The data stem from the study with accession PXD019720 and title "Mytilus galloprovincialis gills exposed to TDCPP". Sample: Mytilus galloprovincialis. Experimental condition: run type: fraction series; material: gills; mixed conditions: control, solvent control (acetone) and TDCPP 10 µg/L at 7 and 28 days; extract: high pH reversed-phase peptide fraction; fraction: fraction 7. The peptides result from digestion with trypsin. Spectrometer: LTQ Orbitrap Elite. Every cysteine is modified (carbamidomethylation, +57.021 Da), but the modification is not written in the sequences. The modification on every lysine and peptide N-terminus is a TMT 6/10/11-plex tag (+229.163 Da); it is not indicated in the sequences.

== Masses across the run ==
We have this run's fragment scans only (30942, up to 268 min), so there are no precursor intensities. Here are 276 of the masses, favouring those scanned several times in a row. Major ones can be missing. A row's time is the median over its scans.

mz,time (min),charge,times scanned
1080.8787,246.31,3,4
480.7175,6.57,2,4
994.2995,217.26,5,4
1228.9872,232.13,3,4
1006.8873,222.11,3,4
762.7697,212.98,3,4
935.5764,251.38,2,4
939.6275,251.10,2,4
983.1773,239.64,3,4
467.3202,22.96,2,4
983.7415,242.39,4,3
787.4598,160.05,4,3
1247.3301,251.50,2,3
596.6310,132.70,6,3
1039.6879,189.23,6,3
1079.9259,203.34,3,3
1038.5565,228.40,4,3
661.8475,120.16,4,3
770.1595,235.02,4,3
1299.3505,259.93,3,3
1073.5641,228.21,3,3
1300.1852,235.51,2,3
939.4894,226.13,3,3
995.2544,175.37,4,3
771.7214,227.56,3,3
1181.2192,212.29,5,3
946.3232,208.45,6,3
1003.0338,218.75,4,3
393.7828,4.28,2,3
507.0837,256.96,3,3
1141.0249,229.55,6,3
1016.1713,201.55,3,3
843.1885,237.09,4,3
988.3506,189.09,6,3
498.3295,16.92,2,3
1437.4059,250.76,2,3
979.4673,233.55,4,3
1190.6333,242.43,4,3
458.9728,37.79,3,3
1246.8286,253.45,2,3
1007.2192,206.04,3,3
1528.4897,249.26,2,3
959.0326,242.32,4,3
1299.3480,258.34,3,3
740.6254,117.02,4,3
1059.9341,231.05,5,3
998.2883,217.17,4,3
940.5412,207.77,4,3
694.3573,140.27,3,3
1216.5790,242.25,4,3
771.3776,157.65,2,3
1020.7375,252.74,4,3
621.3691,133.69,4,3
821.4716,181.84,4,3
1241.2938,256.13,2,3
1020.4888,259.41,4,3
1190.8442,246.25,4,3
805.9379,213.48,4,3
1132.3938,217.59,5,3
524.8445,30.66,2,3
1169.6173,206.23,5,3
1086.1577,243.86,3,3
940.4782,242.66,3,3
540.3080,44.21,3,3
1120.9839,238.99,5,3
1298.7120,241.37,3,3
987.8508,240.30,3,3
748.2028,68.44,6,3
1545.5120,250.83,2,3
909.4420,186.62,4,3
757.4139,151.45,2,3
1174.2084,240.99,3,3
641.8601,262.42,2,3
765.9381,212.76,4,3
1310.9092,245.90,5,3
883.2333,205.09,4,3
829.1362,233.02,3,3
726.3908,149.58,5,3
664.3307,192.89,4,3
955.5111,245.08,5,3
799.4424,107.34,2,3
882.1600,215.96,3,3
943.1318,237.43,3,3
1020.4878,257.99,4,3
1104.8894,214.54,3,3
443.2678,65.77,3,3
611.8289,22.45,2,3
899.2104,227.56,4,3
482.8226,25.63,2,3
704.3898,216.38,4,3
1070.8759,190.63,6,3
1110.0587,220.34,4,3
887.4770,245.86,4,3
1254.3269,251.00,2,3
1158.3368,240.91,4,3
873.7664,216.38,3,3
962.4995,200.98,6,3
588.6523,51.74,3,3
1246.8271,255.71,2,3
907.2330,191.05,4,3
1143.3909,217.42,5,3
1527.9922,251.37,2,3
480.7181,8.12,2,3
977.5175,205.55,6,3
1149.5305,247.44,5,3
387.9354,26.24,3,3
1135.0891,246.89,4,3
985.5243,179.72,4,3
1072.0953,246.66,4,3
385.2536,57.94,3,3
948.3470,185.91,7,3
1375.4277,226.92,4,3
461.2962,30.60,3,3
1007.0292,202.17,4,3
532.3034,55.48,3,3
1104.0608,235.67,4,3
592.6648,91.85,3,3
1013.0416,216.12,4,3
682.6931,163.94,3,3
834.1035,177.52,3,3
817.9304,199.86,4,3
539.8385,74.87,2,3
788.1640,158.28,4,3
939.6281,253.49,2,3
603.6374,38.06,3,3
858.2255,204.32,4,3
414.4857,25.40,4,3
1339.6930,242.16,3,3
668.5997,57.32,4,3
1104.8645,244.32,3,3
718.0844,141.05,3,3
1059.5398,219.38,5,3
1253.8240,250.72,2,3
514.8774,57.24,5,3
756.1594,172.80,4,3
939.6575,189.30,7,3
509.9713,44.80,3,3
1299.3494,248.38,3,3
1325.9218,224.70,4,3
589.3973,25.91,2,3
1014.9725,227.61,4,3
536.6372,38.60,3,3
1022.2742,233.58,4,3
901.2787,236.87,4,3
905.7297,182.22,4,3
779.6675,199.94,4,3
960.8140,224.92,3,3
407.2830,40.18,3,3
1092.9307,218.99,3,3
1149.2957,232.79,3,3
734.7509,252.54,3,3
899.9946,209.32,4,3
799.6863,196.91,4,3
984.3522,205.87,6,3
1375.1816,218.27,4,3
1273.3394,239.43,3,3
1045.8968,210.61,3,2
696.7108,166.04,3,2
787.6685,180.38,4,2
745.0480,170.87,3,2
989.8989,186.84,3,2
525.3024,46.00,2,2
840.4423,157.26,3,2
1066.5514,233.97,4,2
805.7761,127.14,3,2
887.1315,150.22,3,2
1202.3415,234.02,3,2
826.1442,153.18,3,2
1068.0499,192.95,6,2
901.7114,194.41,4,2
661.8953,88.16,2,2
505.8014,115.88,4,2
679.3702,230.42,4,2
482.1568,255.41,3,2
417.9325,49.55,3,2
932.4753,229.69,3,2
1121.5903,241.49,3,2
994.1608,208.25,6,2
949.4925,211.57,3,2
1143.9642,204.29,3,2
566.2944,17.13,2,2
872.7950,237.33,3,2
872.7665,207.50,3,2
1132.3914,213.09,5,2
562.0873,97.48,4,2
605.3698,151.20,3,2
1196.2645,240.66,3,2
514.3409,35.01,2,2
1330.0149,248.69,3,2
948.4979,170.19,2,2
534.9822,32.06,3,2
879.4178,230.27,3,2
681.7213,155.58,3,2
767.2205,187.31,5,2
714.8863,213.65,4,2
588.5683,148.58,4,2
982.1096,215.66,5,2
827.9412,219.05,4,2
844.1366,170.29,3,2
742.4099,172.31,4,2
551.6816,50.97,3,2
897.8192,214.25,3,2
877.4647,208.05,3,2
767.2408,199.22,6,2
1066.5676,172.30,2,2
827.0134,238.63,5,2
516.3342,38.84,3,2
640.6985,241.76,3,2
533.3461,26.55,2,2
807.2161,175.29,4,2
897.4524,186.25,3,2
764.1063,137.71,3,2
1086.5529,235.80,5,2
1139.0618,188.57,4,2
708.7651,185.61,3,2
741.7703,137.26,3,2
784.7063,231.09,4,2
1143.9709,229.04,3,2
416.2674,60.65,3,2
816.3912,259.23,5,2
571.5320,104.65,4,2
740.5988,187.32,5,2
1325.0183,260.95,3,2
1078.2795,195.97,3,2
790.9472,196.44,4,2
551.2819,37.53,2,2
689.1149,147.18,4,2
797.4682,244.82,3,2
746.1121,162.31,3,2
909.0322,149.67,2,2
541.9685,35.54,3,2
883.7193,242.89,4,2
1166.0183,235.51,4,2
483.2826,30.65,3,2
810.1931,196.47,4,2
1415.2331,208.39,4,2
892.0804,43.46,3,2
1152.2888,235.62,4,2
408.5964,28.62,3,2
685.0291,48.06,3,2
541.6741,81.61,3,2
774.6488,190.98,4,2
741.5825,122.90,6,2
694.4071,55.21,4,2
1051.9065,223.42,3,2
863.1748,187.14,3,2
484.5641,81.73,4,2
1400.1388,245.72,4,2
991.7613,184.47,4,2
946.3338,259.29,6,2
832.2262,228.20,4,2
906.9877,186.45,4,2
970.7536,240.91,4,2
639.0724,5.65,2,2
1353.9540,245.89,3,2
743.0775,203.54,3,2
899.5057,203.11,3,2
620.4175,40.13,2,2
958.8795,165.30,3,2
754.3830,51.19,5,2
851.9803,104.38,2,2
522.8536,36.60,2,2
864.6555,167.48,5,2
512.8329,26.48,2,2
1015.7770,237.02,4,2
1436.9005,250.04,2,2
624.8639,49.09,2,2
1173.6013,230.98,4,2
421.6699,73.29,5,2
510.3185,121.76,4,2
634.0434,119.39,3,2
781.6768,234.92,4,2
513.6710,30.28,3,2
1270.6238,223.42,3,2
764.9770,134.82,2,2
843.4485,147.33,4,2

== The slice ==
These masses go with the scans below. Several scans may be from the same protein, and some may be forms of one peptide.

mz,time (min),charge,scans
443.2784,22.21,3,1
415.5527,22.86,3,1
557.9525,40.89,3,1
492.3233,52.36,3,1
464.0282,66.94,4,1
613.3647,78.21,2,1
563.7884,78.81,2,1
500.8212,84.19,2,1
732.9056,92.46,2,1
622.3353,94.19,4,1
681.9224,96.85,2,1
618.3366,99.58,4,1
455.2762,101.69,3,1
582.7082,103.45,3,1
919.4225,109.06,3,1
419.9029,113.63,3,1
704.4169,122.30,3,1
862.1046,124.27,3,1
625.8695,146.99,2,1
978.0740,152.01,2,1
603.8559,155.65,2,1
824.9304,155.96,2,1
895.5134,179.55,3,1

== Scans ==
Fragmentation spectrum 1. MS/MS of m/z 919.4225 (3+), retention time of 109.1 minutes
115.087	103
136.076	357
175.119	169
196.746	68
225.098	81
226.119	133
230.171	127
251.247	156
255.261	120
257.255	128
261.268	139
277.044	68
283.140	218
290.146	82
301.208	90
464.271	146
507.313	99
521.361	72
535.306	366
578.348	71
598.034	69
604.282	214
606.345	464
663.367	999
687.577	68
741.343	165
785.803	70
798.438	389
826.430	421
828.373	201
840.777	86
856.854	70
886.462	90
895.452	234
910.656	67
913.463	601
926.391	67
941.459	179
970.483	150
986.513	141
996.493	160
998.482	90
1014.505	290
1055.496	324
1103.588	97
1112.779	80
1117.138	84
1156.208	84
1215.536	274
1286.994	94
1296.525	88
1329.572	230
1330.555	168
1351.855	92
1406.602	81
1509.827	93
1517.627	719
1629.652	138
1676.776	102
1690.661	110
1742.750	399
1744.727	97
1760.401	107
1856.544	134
Peptide: AYAAGYSTPQGMNCGGISHQWDR
Chance of being right: 99%
From: Chitin-binding type-4 domain-containing protein (MGAL_10B079766, A0A8B6HPZ3)
Peaks accounted for: 663.367 is b5; 1517.627 is y13; 913.463 is b7; 606.345 is b4; 826.430 is b6; 1742.750 is y15; 798.438 is a6; 535.306 is b3; 136.076 is imm(Y); 1055.496 is y9; 1014.505 is b8; 1215.536 is y10; 895.452 is b7-H2O; 1329.572 is y11; 283.140 is int(PQG); 604.282 is y4; 828.373 is y6; 941.459 is y7; 175.119 is y1; 741.343 is y5; 996.493 is b8-H2O; 464.271 is b2; 986.513 is a8; 226.119 is int(PQ); 230.171 is tag ion; 507.313 is a3; 998.482 is y8; 301.208 is b1; 290.146 is y2; 225.098 is int(SH); 578.348 is a4

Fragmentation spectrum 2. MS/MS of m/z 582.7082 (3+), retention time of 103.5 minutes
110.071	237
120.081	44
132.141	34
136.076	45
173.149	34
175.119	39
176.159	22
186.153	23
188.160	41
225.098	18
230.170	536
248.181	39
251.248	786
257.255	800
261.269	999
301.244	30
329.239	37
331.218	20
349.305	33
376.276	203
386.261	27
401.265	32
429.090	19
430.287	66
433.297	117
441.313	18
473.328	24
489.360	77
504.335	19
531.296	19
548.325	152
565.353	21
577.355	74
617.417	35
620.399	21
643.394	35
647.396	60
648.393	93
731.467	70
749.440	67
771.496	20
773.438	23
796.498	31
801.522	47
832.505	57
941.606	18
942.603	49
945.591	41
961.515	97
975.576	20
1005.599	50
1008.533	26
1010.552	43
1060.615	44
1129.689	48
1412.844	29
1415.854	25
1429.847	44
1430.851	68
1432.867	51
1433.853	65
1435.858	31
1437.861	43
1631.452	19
Peptide: VKDLTNQLK
Chance of being right: 90%
From: Golgin-84 (MGAL_10B075267, A0A8B6FWQ7)
Peaks accounted for: 230.170 is tag ion; 376.276 is y1; 489.360 is y2; 731.467 is y4; 832.505 is y5; 1129.689 is b6; 801.522 is b3; 1060.615 is y7; 945.591 is y6; 329.239 is b1; 617.417 is y3; 401.265 is b3 2+; 301.244 is a1; 565.353 is b6 2+

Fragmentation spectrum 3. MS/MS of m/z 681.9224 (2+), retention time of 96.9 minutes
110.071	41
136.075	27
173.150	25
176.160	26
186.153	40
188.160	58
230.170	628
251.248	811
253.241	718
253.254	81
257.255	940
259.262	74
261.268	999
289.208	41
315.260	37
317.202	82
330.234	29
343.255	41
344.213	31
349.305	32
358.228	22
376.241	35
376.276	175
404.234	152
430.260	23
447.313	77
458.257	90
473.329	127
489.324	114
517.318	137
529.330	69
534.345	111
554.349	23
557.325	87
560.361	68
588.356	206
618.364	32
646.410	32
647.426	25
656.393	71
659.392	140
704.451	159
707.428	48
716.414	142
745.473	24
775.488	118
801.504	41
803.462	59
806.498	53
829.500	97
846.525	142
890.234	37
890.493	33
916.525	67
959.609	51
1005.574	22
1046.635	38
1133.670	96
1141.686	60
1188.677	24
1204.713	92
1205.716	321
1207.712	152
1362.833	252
Peptide: SSIAAGLSAK
Chance of being right: 99%
From: Alanine--tRNA ligase (MGAL_10B044432, A0A8B6C9A5)
Peaks accounted for: 230.170 is tag ion; 1362.833 is precursor; 588.356 is b4; 376.276 is y1; 704.451 is y5; 404.234 is b2; 846.525 is y7; 716.414 is b6; 659.392 is b5; 517.318 is b3; 775.488 is y6; 489.324 is a3; 534.345 is y3; 829.500 is b7; 317.202 is b1; 447.313 is y2; 916.525 is b8; 959.609 is y8; 289.208 is a1; 801.504 is a7; 1046.635 is y9; 376.241 is a2; 344.213 is y5-NH3 2+; 647.426 is y4
Looks chimeric with: NNVVFSPK, charge 2, m/z 681.91; its peaks: 458.257 is b2; 473.329 is y2; 557.325 is b3; 560.361 is y3; 656.393 is b4; 707.428 is y4; 803.462 is b5; 806.498 is y5; 890.493 is b6

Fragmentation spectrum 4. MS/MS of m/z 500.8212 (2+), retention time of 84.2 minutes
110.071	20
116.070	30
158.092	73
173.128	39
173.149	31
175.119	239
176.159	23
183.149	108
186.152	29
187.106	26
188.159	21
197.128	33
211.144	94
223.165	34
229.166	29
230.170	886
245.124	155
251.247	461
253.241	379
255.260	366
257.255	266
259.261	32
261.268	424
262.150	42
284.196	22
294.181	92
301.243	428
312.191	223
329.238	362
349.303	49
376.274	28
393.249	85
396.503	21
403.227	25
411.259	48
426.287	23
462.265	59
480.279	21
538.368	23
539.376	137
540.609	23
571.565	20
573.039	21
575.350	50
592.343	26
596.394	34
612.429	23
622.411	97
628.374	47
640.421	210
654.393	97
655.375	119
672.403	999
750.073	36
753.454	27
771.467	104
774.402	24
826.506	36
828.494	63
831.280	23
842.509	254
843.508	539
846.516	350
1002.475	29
Peptide: VPLTVSR
Chance of being right: 99%
From: Formimidoyltransferase-cyclodeaminase (MGAL_10B006279, A0A8B6BG81)
Peaks accounted for: 672.403 is y6; 230.170 is tag ion; 301.243 is a1; 329.238 is b1; 175.119 is y1; 312.191 is int(PLT); 640.421 is b4; 245.124 is y2-NH3; 539.376 is b3; 655.375 is y6-NH3; 622.411 is b4-H2O; 654.393 is y6-H2O; 294.181 is int(PLT-H2O); 158.092 is y1-NH3; 462.265 is y4; 575.350 is y5; 411.259 is int(PLTV); 262.150 is y2; 426.287 is b2; 612.429 is a4

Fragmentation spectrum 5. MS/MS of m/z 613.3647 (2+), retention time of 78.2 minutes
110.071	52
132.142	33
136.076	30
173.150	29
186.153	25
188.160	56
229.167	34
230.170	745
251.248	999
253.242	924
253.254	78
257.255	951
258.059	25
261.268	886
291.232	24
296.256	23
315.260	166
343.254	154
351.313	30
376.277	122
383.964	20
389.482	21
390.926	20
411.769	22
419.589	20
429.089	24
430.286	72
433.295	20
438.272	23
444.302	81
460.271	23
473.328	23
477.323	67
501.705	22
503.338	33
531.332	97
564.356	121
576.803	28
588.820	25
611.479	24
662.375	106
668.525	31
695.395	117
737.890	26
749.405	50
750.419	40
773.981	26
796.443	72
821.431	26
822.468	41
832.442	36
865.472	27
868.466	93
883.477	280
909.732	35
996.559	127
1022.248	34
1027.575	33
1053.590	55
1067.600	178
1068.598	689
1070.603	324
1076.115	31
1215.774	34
Peptide: ISTMSTK
Chance of being right: 99%
From: PH domain-containing protein (MGAL_10B044939, A0A8B6BZI0)
Peaks accounted for: 230.170 is tag ion; 883.477 is y6; 315.260 is a1; 343.254 is b1; 376.277 is y1; 564.356 is y3; 695.395 is y4; 662.375 is b4; 531.332 is b3; 430.286 is b2; 796.443 is y5; 477.323 is y2; 749.405 is b5; 832.442 is b6-H2O; 503.338 is a3; 865.472 is y6-H2O

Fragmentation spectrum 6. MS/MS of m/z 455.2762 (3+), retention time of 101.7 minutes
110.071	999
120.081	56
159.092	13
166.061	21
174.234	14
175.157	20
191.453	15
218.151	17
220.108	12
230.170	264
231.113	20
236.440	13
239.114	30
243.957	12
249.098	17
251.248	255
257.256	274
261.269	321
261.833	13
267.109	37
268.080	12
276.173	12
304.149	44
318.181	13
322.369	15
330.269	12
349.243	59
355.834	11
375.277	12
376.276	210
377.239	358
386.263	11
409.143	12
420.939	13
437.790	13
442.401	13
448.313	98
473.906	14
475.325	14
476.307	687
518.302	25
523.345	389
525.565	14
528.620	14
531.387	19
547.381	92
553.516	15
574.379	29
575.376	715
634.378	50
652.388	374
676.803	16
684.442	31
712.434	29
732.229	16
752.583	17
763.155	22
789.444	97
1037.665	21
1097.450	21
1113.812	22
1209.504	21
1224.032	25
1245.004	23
Peptide: FVVHEFK
Chance of being right: 99%
From: Alanine--tRNA ligase (MGAL_10B044432, A0A8B6C9A5)
Peaks accounted for: 110.071 is imm(H); 575.376 is b3; 476.307 is b2; 523.345 is y2; 652.388 is y3; 377.239 is b1; 230.170 is tag ion; 376.276 is y1; 448.313 is a2; 789.444 is y4; 547.381 is a3; 349.243 is a1; 120.081 is imm(F); 634.378 is y3-H2O; 267.109 is int(HE); 684.442 is a4; 239.114 is int(HE-CO); 712.434 is b4; 249.098 is int(HE-H2O); 318.181 is y3-NH3 2+

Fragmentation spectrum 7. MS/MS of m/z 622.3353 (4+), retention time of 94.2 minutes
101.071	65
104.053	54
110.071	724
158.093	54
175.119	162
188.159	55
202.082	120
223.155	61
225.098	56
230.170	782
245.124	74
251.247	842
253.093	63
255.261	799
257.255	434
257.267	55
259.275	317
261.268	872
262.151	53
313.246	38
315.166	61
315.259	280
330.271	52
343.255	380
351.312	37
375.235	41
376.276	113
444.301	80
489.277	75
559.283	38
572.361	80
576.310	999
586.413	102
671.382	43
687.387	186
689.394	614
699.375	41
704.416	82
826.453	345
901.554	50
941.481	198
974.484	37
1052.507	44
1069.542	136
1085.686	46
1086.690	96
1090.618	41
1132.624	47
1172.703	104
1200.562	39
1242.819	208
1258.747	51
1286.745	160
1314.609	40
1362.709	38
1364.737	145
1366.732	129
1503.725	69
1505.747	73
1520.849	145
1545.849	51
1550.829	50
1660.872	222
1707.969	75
Peptide: LTQDKQNMQDH(+15.99)IANISR
Chance of being right: 99%
From: Rootletin (MGAL_10B000947, A0A8B6DRF6)
Peaks accounted for: 230.170 is tag ion; 110.071 is imm(H); 343.255 is b1; 826.453 is y7; 315.259 is a1; 1660.872 is b10; 941.481 is y8; 687.387 is b4; 175.119 is y1; 1286.745 is b7; 1069.542 is y9; 1172.703 is b6; 444.301 is b2; 572.361 is b3; 489.277 is y4; 245.124 is y2-NH3; 101.071 is imm(Q); 315.166 is int(NIS); 158.093 is y1-NH3; 104.053 is imm(M); 262.151 is y2; 1258.747 is a7; 1545.849 is b9; 1052.507 is y9-NH3; 375.235 is y3; 1314.609 is y11

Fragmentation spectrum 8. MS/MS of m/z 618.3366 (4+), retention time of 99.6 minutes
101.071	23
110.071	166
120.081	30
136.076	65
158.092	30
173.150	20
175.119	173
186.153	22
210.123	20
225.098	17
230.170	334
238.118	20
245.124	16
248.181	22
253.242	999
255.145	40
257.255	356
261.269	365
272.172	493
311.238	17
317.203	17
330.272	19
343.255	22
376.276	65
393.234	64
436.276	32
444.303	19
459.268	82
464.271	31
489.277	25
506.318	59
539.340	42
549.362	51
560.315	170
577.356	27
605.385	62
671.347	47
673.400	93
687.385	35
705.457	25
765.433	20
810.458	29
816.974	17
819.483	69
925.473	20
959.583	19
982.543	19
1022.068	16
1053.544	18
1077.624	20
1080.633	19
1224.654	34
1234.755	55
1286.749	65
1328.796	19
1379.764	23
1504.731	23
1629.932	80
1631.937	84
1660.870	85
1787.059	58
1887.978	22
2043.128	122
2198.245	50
Against scan 7, the neutral mass is about 15.99 Da lighter. Recurring here: that scan's b1, b2, b4, b7, b10, y1 and y4. Shifted by that mass: scan 7's y7 to 810.458, y9 to 1053.544.
Peptide: LTQDKQNMQDHIANISR
Chance of being right: 99%
From: Rootletin (MGAL_10B000947, A0A8B6DRF6)
Peaks accounted for: 230.170 is tag ion; 175.119 is y1; 560.315 is y5; 110.071 is imm(H); 673.400 is y6; 1660.870 is b10; 1286.749 is b7; 687.385 is b4; 158.092 is y1-NH3; 810.458 is y7; 489.277 is y4; 101.071 is imm(Q); 343.255 is b1; 444.303 is b2; 1053.544 is y9; 245.124 is y2-NH3

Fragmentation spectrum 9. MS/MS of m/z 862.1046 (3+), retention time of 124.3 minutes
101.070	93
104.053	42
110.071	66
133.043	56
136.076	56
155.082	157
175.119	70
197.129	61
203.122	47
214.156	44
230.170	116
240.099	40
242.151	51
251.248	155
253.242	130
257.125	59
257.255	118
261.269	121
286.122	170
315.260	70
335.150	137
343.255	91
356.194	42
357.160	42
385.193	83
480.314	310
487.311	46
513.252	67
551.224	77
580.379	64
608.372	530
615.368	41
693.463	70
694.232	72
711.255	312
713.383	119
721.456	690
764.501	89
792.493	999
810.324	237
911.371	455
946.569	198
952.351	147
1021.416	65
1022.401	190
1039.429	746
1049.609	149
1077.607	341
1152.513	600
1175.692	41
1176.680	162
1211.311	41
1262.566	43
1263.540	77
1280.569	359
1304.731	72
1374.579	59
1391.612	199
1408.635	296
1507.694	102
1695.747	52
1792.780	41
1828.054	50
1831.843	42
Peptide: IHQLAPGMVQQIQTVCSECR
Chance of being right: 99%
From: DnaJ homolog subfamily A member 1 (MGAL_10B072769, A0A8B6BTV6)
Peaks accounted for: 792.493 is b5; 1039.429 is y8; 721.456 is b4; 1152.513 is y9; 608.372 is b3; 911.371 is y7; 1280.569 is y10; 1077.607 is b8; 711.255 is y5; 480.314 is b2; 1408.635 is y11; 810.324 is y6; 1391.612 is y11-NH3; 946.569 is b7; 1022.401 is y8-NH3; 286.122 is int(PGM); 1176.680 is b9; 155.082 is int(PG); 1049.609 is a8; 335.150 is y2; 230.170 is tag ion; 1507.694 is y12; 101.070 is imm(Q); 343.255 is b1; 764.501 is a5; 385.193 is int(PGMV); 1263.540 is y10-NH3; 551.224 is y4; 1304.731 is b10; 694.232 is y5-NH3; 315.260 is a1; 175.119 is y1; 693.463 is a4; 513.252 is int(PGMVQ); 110.071 is imm(H); 1021.416 is y8-H2O; 580.379 is a3; 257.125 is int(QQ); 133.043 is imm(C(cam)); 1695.747 is y14; 242.151 is int(QL); 214.156 is int(QL-CO); 1262.566 is y10-H2O; 357.160 is int(APGM); 356.194 is int(VQQ); 104.053 is imm(M)

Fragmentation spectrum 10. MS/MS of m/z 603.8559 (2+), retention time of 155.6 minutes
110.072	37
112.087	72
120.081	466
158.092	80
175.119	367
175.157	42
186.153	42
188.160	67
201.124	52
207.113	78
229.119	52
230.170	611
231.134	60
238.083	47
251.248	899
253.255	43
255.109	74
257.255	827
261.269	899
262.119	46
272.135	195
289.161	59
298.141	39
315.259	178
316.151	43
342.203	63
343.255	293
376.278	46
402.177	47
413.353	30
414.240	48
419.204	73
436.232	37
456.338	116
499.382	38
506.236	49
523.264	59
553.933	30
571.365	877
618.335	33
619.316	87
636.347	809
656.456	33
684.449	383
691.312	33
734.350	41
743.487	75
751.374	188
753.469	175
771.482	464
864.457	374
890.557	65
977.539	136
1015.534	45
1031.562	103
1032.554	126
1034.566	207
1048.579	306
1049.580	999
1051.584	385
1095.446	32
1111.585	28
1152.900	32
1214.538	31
Peptide: LLDLSFNR
Chance of being right: 95%
From: Protein phosphatase 1 regulatory subunit 7 (MGAL_10B039759, A0A8B6H4S7)
Peaks accounted for: 571.365 is b3; 636.347 is y5; 230.170 is tag ion; 120.081 is imm(F); 771.482 is b5; 684.449 is b4; 864.457 is y7; 175.119 is y1; 343.255 is b1; 272.135 is y2-NH3; 751.374 is y6; 315.259 is a1; 753.469 is b5-H2O; 456.338 is b2; 619.316 is y5-NH3; 158.092 is y1-NH3; 743.487 is a5; 419.204 is y3-NH3; 112.087 is imm(R-NH3); 342.203 is int(LDL); 289.161 is y2; 523.264 is y4; 229.119 is int(LD); 201.124 is int(LS); 506.236 is y4-NH3; 262.119 is int(FN); 316.151 is int(DLS); 734.350 is y6-NH3; 298.141 is int(DLS-H2O); 436.232 is y3; 656.456 is a4; 618.335 is y5-H2O

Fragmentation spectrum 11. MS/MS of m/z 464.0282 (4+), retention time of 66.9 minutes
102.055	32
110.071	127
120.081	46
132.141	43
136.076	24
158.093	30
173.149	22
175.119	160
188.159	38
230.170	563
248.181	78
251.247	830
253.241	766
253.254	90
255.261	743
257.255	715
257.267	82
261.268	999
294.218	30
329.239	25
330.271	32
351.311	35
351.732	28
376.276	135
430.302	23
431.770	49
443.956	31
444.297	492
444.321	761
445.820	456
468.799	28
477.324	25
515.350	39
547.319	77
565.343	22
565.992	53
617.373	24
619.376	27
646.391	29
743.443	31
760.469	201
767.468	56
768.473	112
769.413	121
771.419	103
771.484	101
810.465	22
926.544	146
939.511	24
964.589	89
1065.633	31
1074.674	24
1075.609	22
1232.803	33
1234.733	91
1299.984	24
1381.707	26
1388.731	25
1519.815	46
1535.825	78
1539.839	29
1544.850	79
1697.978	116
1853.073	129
Peptide: KFTEEPMKR
Chance of being right: 90%
From: Nucleolin (MGAL_10B010794, A0A8B6CDF0)
Peaks accounted for: 230.170 is tag ion; 760.469 is y4; 175.119 is y1; 964.589 is b4; 547.319 is b5 2+; 120.081 is imm(F); 515.350 is y2-NH3; 102.055 is imm(E); 743.443 is y4-NH3; 294.218 is b1 2+; 158.093 is y1-NH3; 646.391 is y3-NH3

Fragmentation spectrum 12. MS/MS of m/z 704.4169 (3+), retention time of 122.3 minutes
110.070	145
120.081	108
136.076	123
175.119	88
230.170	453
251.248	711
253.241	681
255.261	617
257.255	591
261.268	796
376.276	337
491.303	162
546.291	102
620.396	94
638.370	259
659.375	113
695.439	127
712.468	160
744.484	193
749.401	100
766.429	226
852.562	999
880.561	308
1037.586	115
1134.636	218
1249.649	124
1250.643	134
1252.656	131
Peptide: RLGVGPAPPGTLQFDK
Chance of being right: 99%
From: Nucleolin (MGAL_10B010794, A0A8B6CDF0)
Peaks accounted for: 852.562 is a7; 230.170 is tag ion; 376.276 is y1; 880.561 is b7; 638.370 is y3; 766.429 is y4; 1134.636 is y8; 491.303 is y2; 712.468 is b5; 695.439 is b5-NH3; 1037.586 is y7; 120.081 is imm(F); 749.401 is y4-NH3

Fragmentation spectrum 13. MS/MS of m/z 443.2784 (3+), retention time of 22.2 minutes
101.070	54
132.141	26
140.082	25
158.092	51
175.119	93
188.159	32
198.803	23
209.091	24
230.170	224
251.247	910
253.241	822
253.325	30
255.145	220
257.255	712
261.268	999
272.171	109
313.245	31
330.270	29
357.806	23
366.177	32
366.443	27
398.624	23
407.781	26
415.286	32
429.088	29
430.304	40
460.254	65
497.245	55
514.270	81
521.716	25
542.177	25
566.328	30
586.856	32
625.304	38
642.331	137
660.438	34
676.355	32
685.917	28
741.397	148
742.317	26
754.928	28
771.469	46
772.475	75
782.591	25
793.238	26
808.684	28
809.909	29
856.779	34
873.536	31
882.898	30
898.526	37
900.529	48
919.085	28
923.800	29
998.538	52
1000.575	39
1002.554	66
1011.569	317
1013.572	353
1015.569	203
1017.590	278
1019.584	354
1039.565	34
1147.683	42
Peptide: KVQNQPR
Chance of being right: 90%
From: Nucleolin (MGAL_10B010794, A0A8B6CDF0)
Peaks accounted for: 230.170 is tag ion; 255.145 is y2-NH3; 741.397 is y6; 642.331 is y5; 272.171 is y2; 175.119 is y1; 514.270 is y4; 497.245 is y4-NH3; 101.070 is imm(Q); 158.092 is y1-NH3; 625.304 is y5-NH3; 407.781 is b3 2+

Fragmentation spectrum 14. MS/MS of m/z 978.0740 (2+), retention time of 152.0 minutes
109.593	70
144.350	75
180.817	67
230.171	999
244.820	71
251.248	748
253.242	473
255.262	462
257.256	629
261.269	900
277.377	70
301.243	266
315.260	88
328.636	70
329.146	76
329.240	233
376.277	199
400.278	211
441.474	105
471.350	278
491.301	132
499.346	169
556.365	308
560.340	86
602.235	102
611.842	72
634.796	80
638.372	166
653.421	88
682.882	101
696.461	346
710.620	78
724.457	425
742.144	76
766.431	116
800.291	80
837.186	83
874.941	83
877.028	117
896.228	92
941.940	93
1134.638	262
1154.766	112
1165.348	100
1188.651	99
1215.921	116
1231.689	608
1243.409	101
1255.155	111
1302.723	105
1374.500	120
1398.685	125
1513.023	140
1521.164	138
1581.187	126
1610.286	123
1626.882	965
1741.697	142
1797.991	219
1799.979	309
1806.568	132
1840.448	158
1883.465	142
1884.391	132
Relative to scan 12, this peptide measures about 156.10 Da lighter. Shared peaks include scan 12's y1, y2, y3, y4 and y8. Shifted by that mass: that scan's b5 to 556.365 (b4 here), b7 to 724.457 (b6 here).
Peptide: LGVGPAPPGTLQFDK
Chance of being right: 99%
From: Nucleolin (MGAL_10B010794, A0A8B6CDF0)
Peaks accounted for: 230.171 is tag ion; 1231.689 is y9; 724.457 is b6; 696.461 is a6; 556.365 is b4; 471.350 is a3; 1134.638 is y8; 400.278 is b2; 376.277 is y1; 499.346 is b3; 638.372 is y3; 491.301 is y2; 766.431 is y4; 1302.723 is y10; 315.260 is a1; 653.421 is b5

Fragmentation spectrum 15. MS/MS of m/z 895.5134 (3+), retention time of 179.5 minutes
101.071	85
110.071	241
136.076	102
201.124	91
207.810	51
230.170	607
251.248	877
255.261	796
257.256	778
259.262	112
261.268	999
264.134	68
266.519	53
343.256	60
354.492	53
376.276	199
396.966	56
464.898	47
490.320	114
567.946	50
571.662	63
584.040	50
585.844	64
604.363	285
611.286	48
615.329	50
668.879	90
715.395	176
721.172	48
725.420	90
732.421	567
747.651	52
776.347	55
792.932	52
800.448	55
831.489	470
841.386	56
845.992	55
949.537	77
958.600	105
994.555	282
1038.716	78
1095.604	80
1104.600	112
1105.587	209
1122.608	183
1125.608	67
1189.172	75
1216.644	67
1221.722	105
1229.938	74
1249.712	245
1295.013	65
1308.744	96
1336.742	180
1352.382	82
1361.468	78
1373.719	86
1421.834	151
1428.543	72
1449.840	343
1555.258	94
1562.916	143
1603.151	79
Peptide: LKEEYQSLIQYVQNNK
Chance of being right: 99%
From: Ubiquitin-fold modifier-conjugating enzyme 1 (MGAL_10B054024, A0A8B6HIZ4)
Peaks accounted for: 230.170 is tag ion; 732.421 is y4; 831.489 is y5; 1449.840 is b8; 604.363 is y3; 994.555 is y6; 1249.712 is b6; 1105.587 is y7-NH3; 376.276 is y1; 1122.608 is y7; 1336.742 is b7; 715.395 is y4-NH3; 1421.834 is a8; 1562.916 is b9; 490.320 is y2; 1221.722 is a6; 958.600 is b4; 136.076 is imm(Y); 668.879 is b7 2+; 725.420 is b8 2+; 101.071 is imm(Q); 343.256 is b1; 845.992 is b10 2+

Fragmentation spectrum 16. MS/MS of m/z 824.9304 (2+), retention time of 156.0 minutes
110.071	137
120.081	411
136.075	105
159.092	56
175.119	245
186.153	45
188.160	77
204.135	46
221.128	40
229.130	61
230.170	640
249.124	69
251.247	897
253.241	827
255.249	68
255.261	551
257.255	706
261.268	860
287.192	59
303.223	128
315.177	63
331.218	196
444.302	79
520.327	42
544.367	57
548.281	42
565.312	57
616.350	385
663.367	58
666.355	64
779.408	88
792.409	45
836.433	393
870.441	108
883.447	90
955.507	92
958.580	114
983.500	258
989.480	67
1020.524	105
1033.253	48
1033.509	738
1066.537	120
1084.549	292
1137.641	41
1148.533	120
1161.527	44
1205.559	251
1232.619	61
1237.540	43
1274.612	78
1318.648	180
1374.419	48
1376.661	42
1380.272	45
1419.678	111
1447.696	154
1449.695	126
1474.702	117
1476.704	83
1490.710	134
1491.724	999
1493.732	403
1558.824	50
Peptide: TLGDYGFTFATAR
Chance of being right: 99%
From: Elongin-B (MGAL_10B029034, A0A8B6FP56)
Peaks accounted for: 1033.509 is y9; 230.170 is tag ion; 120.081 is imm(F); 836.433 is b6; 616.350 is b4; 1084.549 is b8; 983.500 is b7; 1205.559 is y11; 175.119 is y1; 331.218 is b1; 1318.648 is y12; 303.223 is a1; 1066.537 is b8-H2O; 1148.533 is y10; 870.441 is y8; 136.075 is imm(Y); 955.507 is a7; 779.408 is b5; 444.302 is b2; 666.355 is y6; 229.130 is y2-NH3; 565.312 is y5; 548.281 is y5-NH3

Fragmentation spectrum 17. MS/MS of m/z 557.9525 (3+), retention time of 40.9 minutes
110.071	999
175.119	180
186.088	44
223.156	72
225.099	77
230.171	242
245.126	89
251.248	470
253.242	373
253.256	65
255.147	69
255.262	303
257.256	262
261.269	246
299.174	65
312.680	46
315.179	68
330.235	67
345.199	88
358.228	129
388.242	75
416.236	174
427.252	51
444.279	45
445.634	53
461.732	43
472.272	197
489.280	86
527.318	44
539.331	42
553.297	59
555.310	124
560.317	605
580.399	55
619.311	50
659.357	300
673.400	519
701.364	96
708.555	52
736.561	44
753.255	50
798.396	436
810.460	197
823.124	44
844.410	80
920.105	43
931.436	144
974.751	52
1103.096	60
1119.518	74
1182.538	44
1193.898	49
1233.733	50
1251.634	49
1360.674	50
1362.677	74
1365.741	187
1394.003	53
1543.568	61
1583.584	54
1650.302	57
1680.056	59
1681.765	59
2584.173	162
Relative to scan 7, the neutral mass is about 814.48 Da lighter. The peaks in common include scan 7's y1 and y4. Shifted by that mass: that scan's b6 to 358.228 (b1 here), b7 to 472.272 (b2 here).
Peptide: QNM(+15.99)QDHIANISR
Chance of being right: 99%
From: Rootletin (MGAL_10B000947, A0A8B6DRF6)
Peaks accounted for: 110.071 is imm(H); 560.317 is y5; 673.400 is y6; 798.396 is b5-CH4SO; 230.171 is tag ion; 472.272 is b2; 810.460 is y7; 175.119 is y1; 358.228 is b1; 555.310 is b3-CH4SO; 245.126 is y2-NH3; 489.280 is y4; 330.235 is a1; 299.174 is int(IAN); 619.311 is b3; 444.279 is a2

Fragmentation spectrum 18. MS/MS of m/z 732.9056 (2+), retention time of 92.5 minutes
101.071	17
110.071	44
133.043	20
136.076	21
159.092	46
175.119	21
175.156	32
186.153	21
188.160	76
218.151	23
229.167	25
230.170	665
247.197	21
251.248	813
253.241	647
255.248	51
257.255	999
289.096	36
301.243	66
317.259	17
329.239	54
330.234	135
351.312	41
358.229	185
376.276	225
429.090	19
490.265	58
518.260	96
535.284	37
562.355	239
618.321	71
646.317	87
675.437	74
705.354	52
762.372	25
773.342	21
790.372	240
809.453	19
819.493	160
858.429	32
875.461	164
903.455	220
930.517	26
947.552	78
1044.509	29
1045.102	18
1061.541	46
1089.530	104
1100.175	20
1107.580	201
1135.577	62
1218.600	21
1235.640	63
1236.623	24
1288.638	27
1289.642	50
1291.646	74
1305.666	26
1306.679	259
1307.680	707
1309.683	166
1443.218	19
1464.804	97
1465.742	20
Peptide: QCQSGLWK
Chance of being right: 99%
From: Fibronectin type-III domain-containing protein (MGAL_10B021011, A0A8B6GZ64)
Peaks accounted for: 230.170 is tag ion; 790.372 is b5; 562.355 is y2; 376.276 is y1; 903.455 is b6; 1107.580 is y7; 358.229 is b1; 875.461 is a6; 819.493 is y5; 330.234 is a1; 1089.530 is b7; 1464.804 is precursor; 518.260 is b2; 646.317 is b3; 947.552 is y6; 675.437 is y3; 618.321 is a3; 490.265 is a2; 159.092 is imm(W); 1061.541 is a7; 930.517 is y6-NH3; 762.372 is a5; 773.342 is b5-NH3; 133.043 is imm(C(cam)); 101.071 is imm(Q)

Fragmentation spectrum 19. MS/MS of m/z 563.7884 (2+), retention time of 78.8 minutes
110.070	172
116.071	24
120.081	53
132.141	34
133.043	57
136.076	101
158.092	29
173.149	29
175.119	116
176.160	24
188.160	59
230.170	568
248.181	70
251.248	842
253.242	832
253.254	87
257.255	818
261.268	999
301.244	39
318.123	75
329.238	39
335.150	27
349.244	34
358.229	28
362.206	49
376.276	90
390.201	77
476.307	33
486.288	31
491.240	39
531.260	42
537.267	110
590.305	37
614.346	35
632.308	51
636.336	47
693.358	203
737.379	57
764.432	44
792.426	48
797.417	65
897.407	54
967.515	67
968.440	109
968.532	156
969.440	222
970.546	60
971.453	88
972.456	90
Peptide: CFVGVCR
Chance of being right: 90%
From: PH domain-containing protein (MGAL_10B044939, A0A8B6BZI0)
Peaks accounted for: 230.170 is tag ion; 693.358 is b4; 175.119 is y1; 537.267 is b2; 390.201 is b1; 318.123 is y2-NH3; 737.379 is y6; 133.043 is imm(C(cam)); 120.081 is imm(F); 362.206 is a1; 792.426 is b5; 636.336 is b3; 764.432 is a5; 491.240 is y4; 590.305 is y5; 158.092 is y1-NH3; 335.150 is y2

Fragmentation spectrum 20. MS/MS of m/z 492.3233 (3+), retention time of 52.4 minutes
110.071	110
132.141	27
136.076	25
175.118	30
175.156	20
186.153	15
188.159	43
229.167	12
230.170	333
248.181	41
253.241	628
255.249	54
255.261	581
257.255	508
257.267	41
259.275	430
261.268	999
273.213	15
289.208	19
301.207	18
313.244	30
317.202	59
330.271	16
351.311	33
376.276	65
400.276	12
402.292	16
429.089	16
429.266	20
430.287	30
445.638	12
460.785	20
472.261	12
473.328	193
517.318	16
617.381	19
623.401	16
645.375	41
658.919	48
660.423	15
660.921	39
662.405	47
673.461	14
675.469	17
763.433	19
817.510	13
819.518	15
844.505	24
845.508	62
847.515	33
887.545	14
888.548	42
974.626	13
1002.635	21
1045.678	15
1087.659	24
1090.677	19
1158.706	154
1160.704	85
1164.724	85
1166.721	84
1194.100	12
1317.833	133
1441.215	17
Peptide: SISQKPK
Chance of being right: 90%
From: Uracil-DNA glycosylase (MGAL_10B085143, A0A8B6EV41)
Peaks accounted for: 230.170 is tag ion; 473.328 is y2; 376.276 is y1; 317.202 is b1; 645.375 is b4; 430.287 is b2; 1002.635 is b5; 289.208 is a1; 617.381 is a4; 402.292 is a2; 517.318 is b3; 1045.678 is y5

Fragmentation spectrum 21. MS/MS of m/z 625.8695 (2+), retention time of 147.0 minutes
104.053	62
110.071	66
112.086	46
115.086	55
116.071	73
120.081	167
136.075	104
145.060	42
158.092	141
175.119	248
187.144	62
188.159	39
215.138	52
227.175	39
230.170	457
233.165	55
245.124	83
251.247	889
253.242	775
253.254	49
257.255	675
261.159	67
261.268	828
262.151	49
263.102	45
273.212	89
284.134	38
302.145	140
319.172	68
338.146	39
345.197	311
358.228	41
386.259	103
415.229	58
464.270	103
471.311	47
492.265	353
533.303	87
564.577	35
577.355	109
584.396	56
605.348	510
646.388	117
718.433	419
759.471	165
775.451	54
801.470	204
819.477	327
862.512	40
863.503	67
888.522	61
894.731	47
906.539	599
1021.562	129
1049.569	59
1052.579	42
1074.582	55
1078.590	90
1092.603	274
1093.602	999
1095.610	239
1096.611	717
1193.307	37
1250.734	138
Peptide: DFILTIGSR
Chance of being right: 99%
From: Formimidoyltransferase-cyclodeaminase (MGAL_10B006279, A0A8B6BG81)
Peaks accounted for: 906.539 is y8; 605.348 is b3; 230.170 is tag ion; 718.433 is b4; 492.265 is b2; 819.477 is b5; 345.197 is b1; 175.119 is y1; 801.470 is b5-H2O; 120.081 is imm(F); 759.471 is y7; 158.092 is y1-NH3; 302.145 is y3-NH3; 1250.734 is precursor; 646.388 is y6; 577.355 is a3; 464.270 is a2; 533.303 is y5; 245.124 is y2-NH3; 319.172 is y3; 888.522 is y8-H2O; 415.229 is y4-NH3; 262.151 is y2; 112.086 is imm(R-NH3)

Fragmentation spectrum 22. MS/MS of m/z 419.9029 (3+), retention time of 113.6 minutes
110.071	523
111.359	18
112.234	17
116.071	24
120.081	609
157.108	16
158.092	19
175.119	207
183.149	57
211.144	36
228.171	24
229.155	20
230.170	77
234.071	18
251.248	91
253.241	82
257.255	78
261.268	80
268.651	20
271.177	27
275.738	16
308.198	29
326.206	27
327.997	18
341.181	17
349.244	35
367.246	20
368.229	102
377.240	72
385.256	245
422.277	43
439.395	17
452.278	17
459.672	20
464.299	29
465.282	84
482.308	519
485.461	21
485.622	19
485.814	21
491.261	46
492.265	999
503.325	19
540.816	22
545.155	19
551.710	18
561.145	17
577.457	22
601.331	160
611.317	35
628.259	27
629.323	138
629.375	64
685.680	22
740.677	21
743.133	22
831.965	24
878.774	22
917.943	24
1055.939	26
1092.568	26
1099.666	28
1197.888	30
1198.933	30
Peptide: FDHFPPLR
Chance of being right: 99%
From: Uncharacterized protein (MGAL_10B008064, A0A8B6E8Z8)
Peaks accounted for: 492.265 is b2; 120.081 is imm(F); 110.071 is imm(H); 482.308 is y4; 385.256 is y3; 175.119 is y1; 601.331 is a3; 629.323 is b3; 368.229 is y3-NH3; 465.282 is y4-NH3; 230.170 is tag ion; 377.240 is b1; 629.375 is y5; 183.149 is int(PL-CO); 211.144 is int(PL); 611.317 is b3-H2O; 349.244 is a1; 464.299 is y4-H2O; 308.198 is int(PPL); 271.177 is y2-NH3; 367.246 is y3-H2O; 158.092 is y1-NH3; 157.108 is y1-H2O

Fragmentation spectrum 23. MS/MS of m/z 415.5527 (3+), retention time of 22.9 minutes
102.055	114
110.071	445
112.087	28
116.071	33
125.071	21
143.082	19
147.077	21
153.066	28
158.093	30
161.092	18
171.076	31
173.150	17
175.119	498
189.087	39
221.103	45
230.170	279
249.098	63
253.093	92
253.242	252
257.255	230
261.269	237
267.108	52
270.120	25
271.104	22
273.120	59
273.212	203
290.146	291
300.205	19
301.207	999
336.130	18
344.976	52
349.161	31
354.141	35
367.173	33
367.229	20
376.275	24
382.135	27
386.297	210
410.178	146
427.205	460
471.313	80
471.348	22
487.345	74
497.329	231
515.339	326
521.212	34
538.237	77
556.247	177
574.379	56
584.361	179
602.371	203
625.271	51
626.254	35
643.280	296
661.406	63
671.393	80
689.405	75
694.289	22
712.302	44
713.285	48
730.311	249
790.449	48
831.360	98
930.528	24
Peptide: ALTSSEHDR
Chance of being right: 99%
From: Rootletin (MGAL_10B000947, A0A8B6DRF6)
Peaks accounted for: 301.207 is b1; 175.119 is y1; 427.205 is y3; 110.071 is imm(H); 515.339 is b3; 643.280 is y5; 290.146 is y2; 230.170 is tag ion; 730.311 is y6; 497.329 is b3-H2O; 386.297 is a2; 273.212 is a1; 602.371 is b4; 584.361 is b4-H2O; 556.247 is y4; 410.178 is y3-NH3; 102.055 is imm(E); 831.360 is y7; 253.093 is int(HD); 671.393 is b5-H2O; 538.237 is y4-H2O; 689.405 is b5; 487.345 is a3; 661.406 is a5; 249.098 is int(EH-H2O); 273.120 is y2-NH3; 574.379 is a4; 267.108 is int(EH); 625.271 is y5-H2O; 713.285 is y6-NH3; 712.302 is y6-H2O; 189.087 is int(TS); 626.254 is y5-NH3; 354.141 is int(SEH); 171.076 is int(TS-H2O); 158.093 is y1-NH3; 112.087 is imm(R-NH3); 382.135 is int(EHD); 161.092 is int(TS-CO); 336.130 is int(SEH-H2O)

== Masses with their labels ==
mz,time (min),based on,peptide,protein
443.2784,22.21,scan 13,KVQNQPR,Nucleolin (A0A8B6CDF0)
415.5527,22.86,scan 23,ALTSSEHDR,Rootletin (A0A8B6DRF6)
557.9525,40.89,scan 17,QNM(+15.99)QDHIANISR,Rootletin (A0A8B6DRF6)
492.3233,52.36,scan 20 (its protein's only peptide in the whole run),SISQKPK,Uracil-DNA glycosylase (A0A8B6EV41) (rests on one peptide)
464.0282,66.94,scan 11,KFTEEPMKR,Nucleolin (A0A8B6CDF0)
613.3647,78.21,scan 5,ISTMSTK,PH domain-containing protein (A0A8B6BZI0)
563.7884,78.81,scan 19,CFVGVCR,PH domain-containing protein (A0A8B6BZI0)
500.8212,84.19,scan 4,VPLTVSR,Formimidoyltransferase-cyclodeaminase (A0A8B6BG81)
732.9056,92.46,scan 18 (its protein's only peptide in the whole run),QCQSGLWK,Fibronectin type-III domain-containing protein (A0A8B6GZ64) (rests on one peptide)
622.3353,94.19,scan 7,LTQDKQNMQDH(+15.99)IANISR,Rootletin (A0A8B6DRF6)
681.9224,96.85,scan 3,SSIAAGLSAK,Alanine--tRNA ligase (A0A8B6C9A5)
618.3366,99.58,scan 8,LTQDKQNMQDHIANISR,Rootletin (A0A8B6DRF6)
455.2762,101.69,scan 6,FVVHEFK,Alanine--tRNA ligase (A0A8B6C9A5)
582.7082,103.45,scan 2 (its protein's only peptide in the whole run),VKDLTNQLK,Golgin-84 (A0A8B6FWQ7) (rests on one peptide)
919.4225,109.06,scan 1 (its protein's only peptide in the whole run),AYAAGYSTPQGMNCGGISHQWDR,Chitin-binding type-4 domain-containing protein (A0A8B6HPZ3) (rests on one peptide)
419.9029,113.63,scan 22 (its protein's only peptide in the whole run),FDHFPPLR,Uncharacterized protein (A0A8B6E8Z8) (rests on one peptide)
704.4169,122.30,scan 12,RLGVGPAPPGTLQFDK,Nucleolin (A0A8B6CDF0)
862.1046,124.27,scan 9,IHQLAPGMVQQIQTVCSECR,DnaJ homolog subfamily A member 1 (A0A8B6BTV6)
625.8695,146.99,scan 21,DFILTIGSR,Formimidoyltransferase-cyclodeaminase (A0A8B6BG81)
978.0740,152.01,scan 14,LGVGPAPPGTLQFDK,Nucleolin (A0A8B6CDF0)
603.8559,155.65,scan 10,LLDLSFNR,Protein phosphatase 1 regulatory subunit 7 (A0A8B6H4S7)
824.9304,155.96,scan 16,TLGDYGFTFATAR,Elongin-B (A0A8B6FP56)
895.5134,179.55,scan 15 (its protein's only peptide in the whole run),LKEEYQSLIQYVQNNK,Ubiquitin-fold modifier-conjugating enzyme 1 (A0A8B6HIZ4) (rests on one peptide)

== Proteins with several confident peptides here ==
- Scans 3 and 6: 2 peptides of Alanine--tRNA ligase (MGAL_10B044432, A0A8B6C9A5). These scans cover residues 857-863 and 908-917 of its 964 residues.
- Scans 4 and 21: 2 peptides of Formimidoyltransferase-cyclodeaminase (MGAL_10B006279, A0A8B6BG81). These scans cover residues 359-367 and 489-495 of its 580 residues.
- Scans 5 and 19: 2 peptides of PH domain-containing protein (MGAL_10B044939, A0A8B6BZI0). These scans cover residues 186-192 and 701-707 of its 710 residues.
- Scans 7, 8, 17 and 23: 3 peptides of Rootletin (MGAL_10B000947, A0A8B6DRF6). These scans cover residues 84-92 and 165-181 of its 210 residues.
- Scans 11, 12, 13 and 14: 4 peptides of Nucleolin (MGAL_10B010794, A0A8B6CDF0). These scans cover residues 166-181, 287-293 and 754-762 of its 837 residues.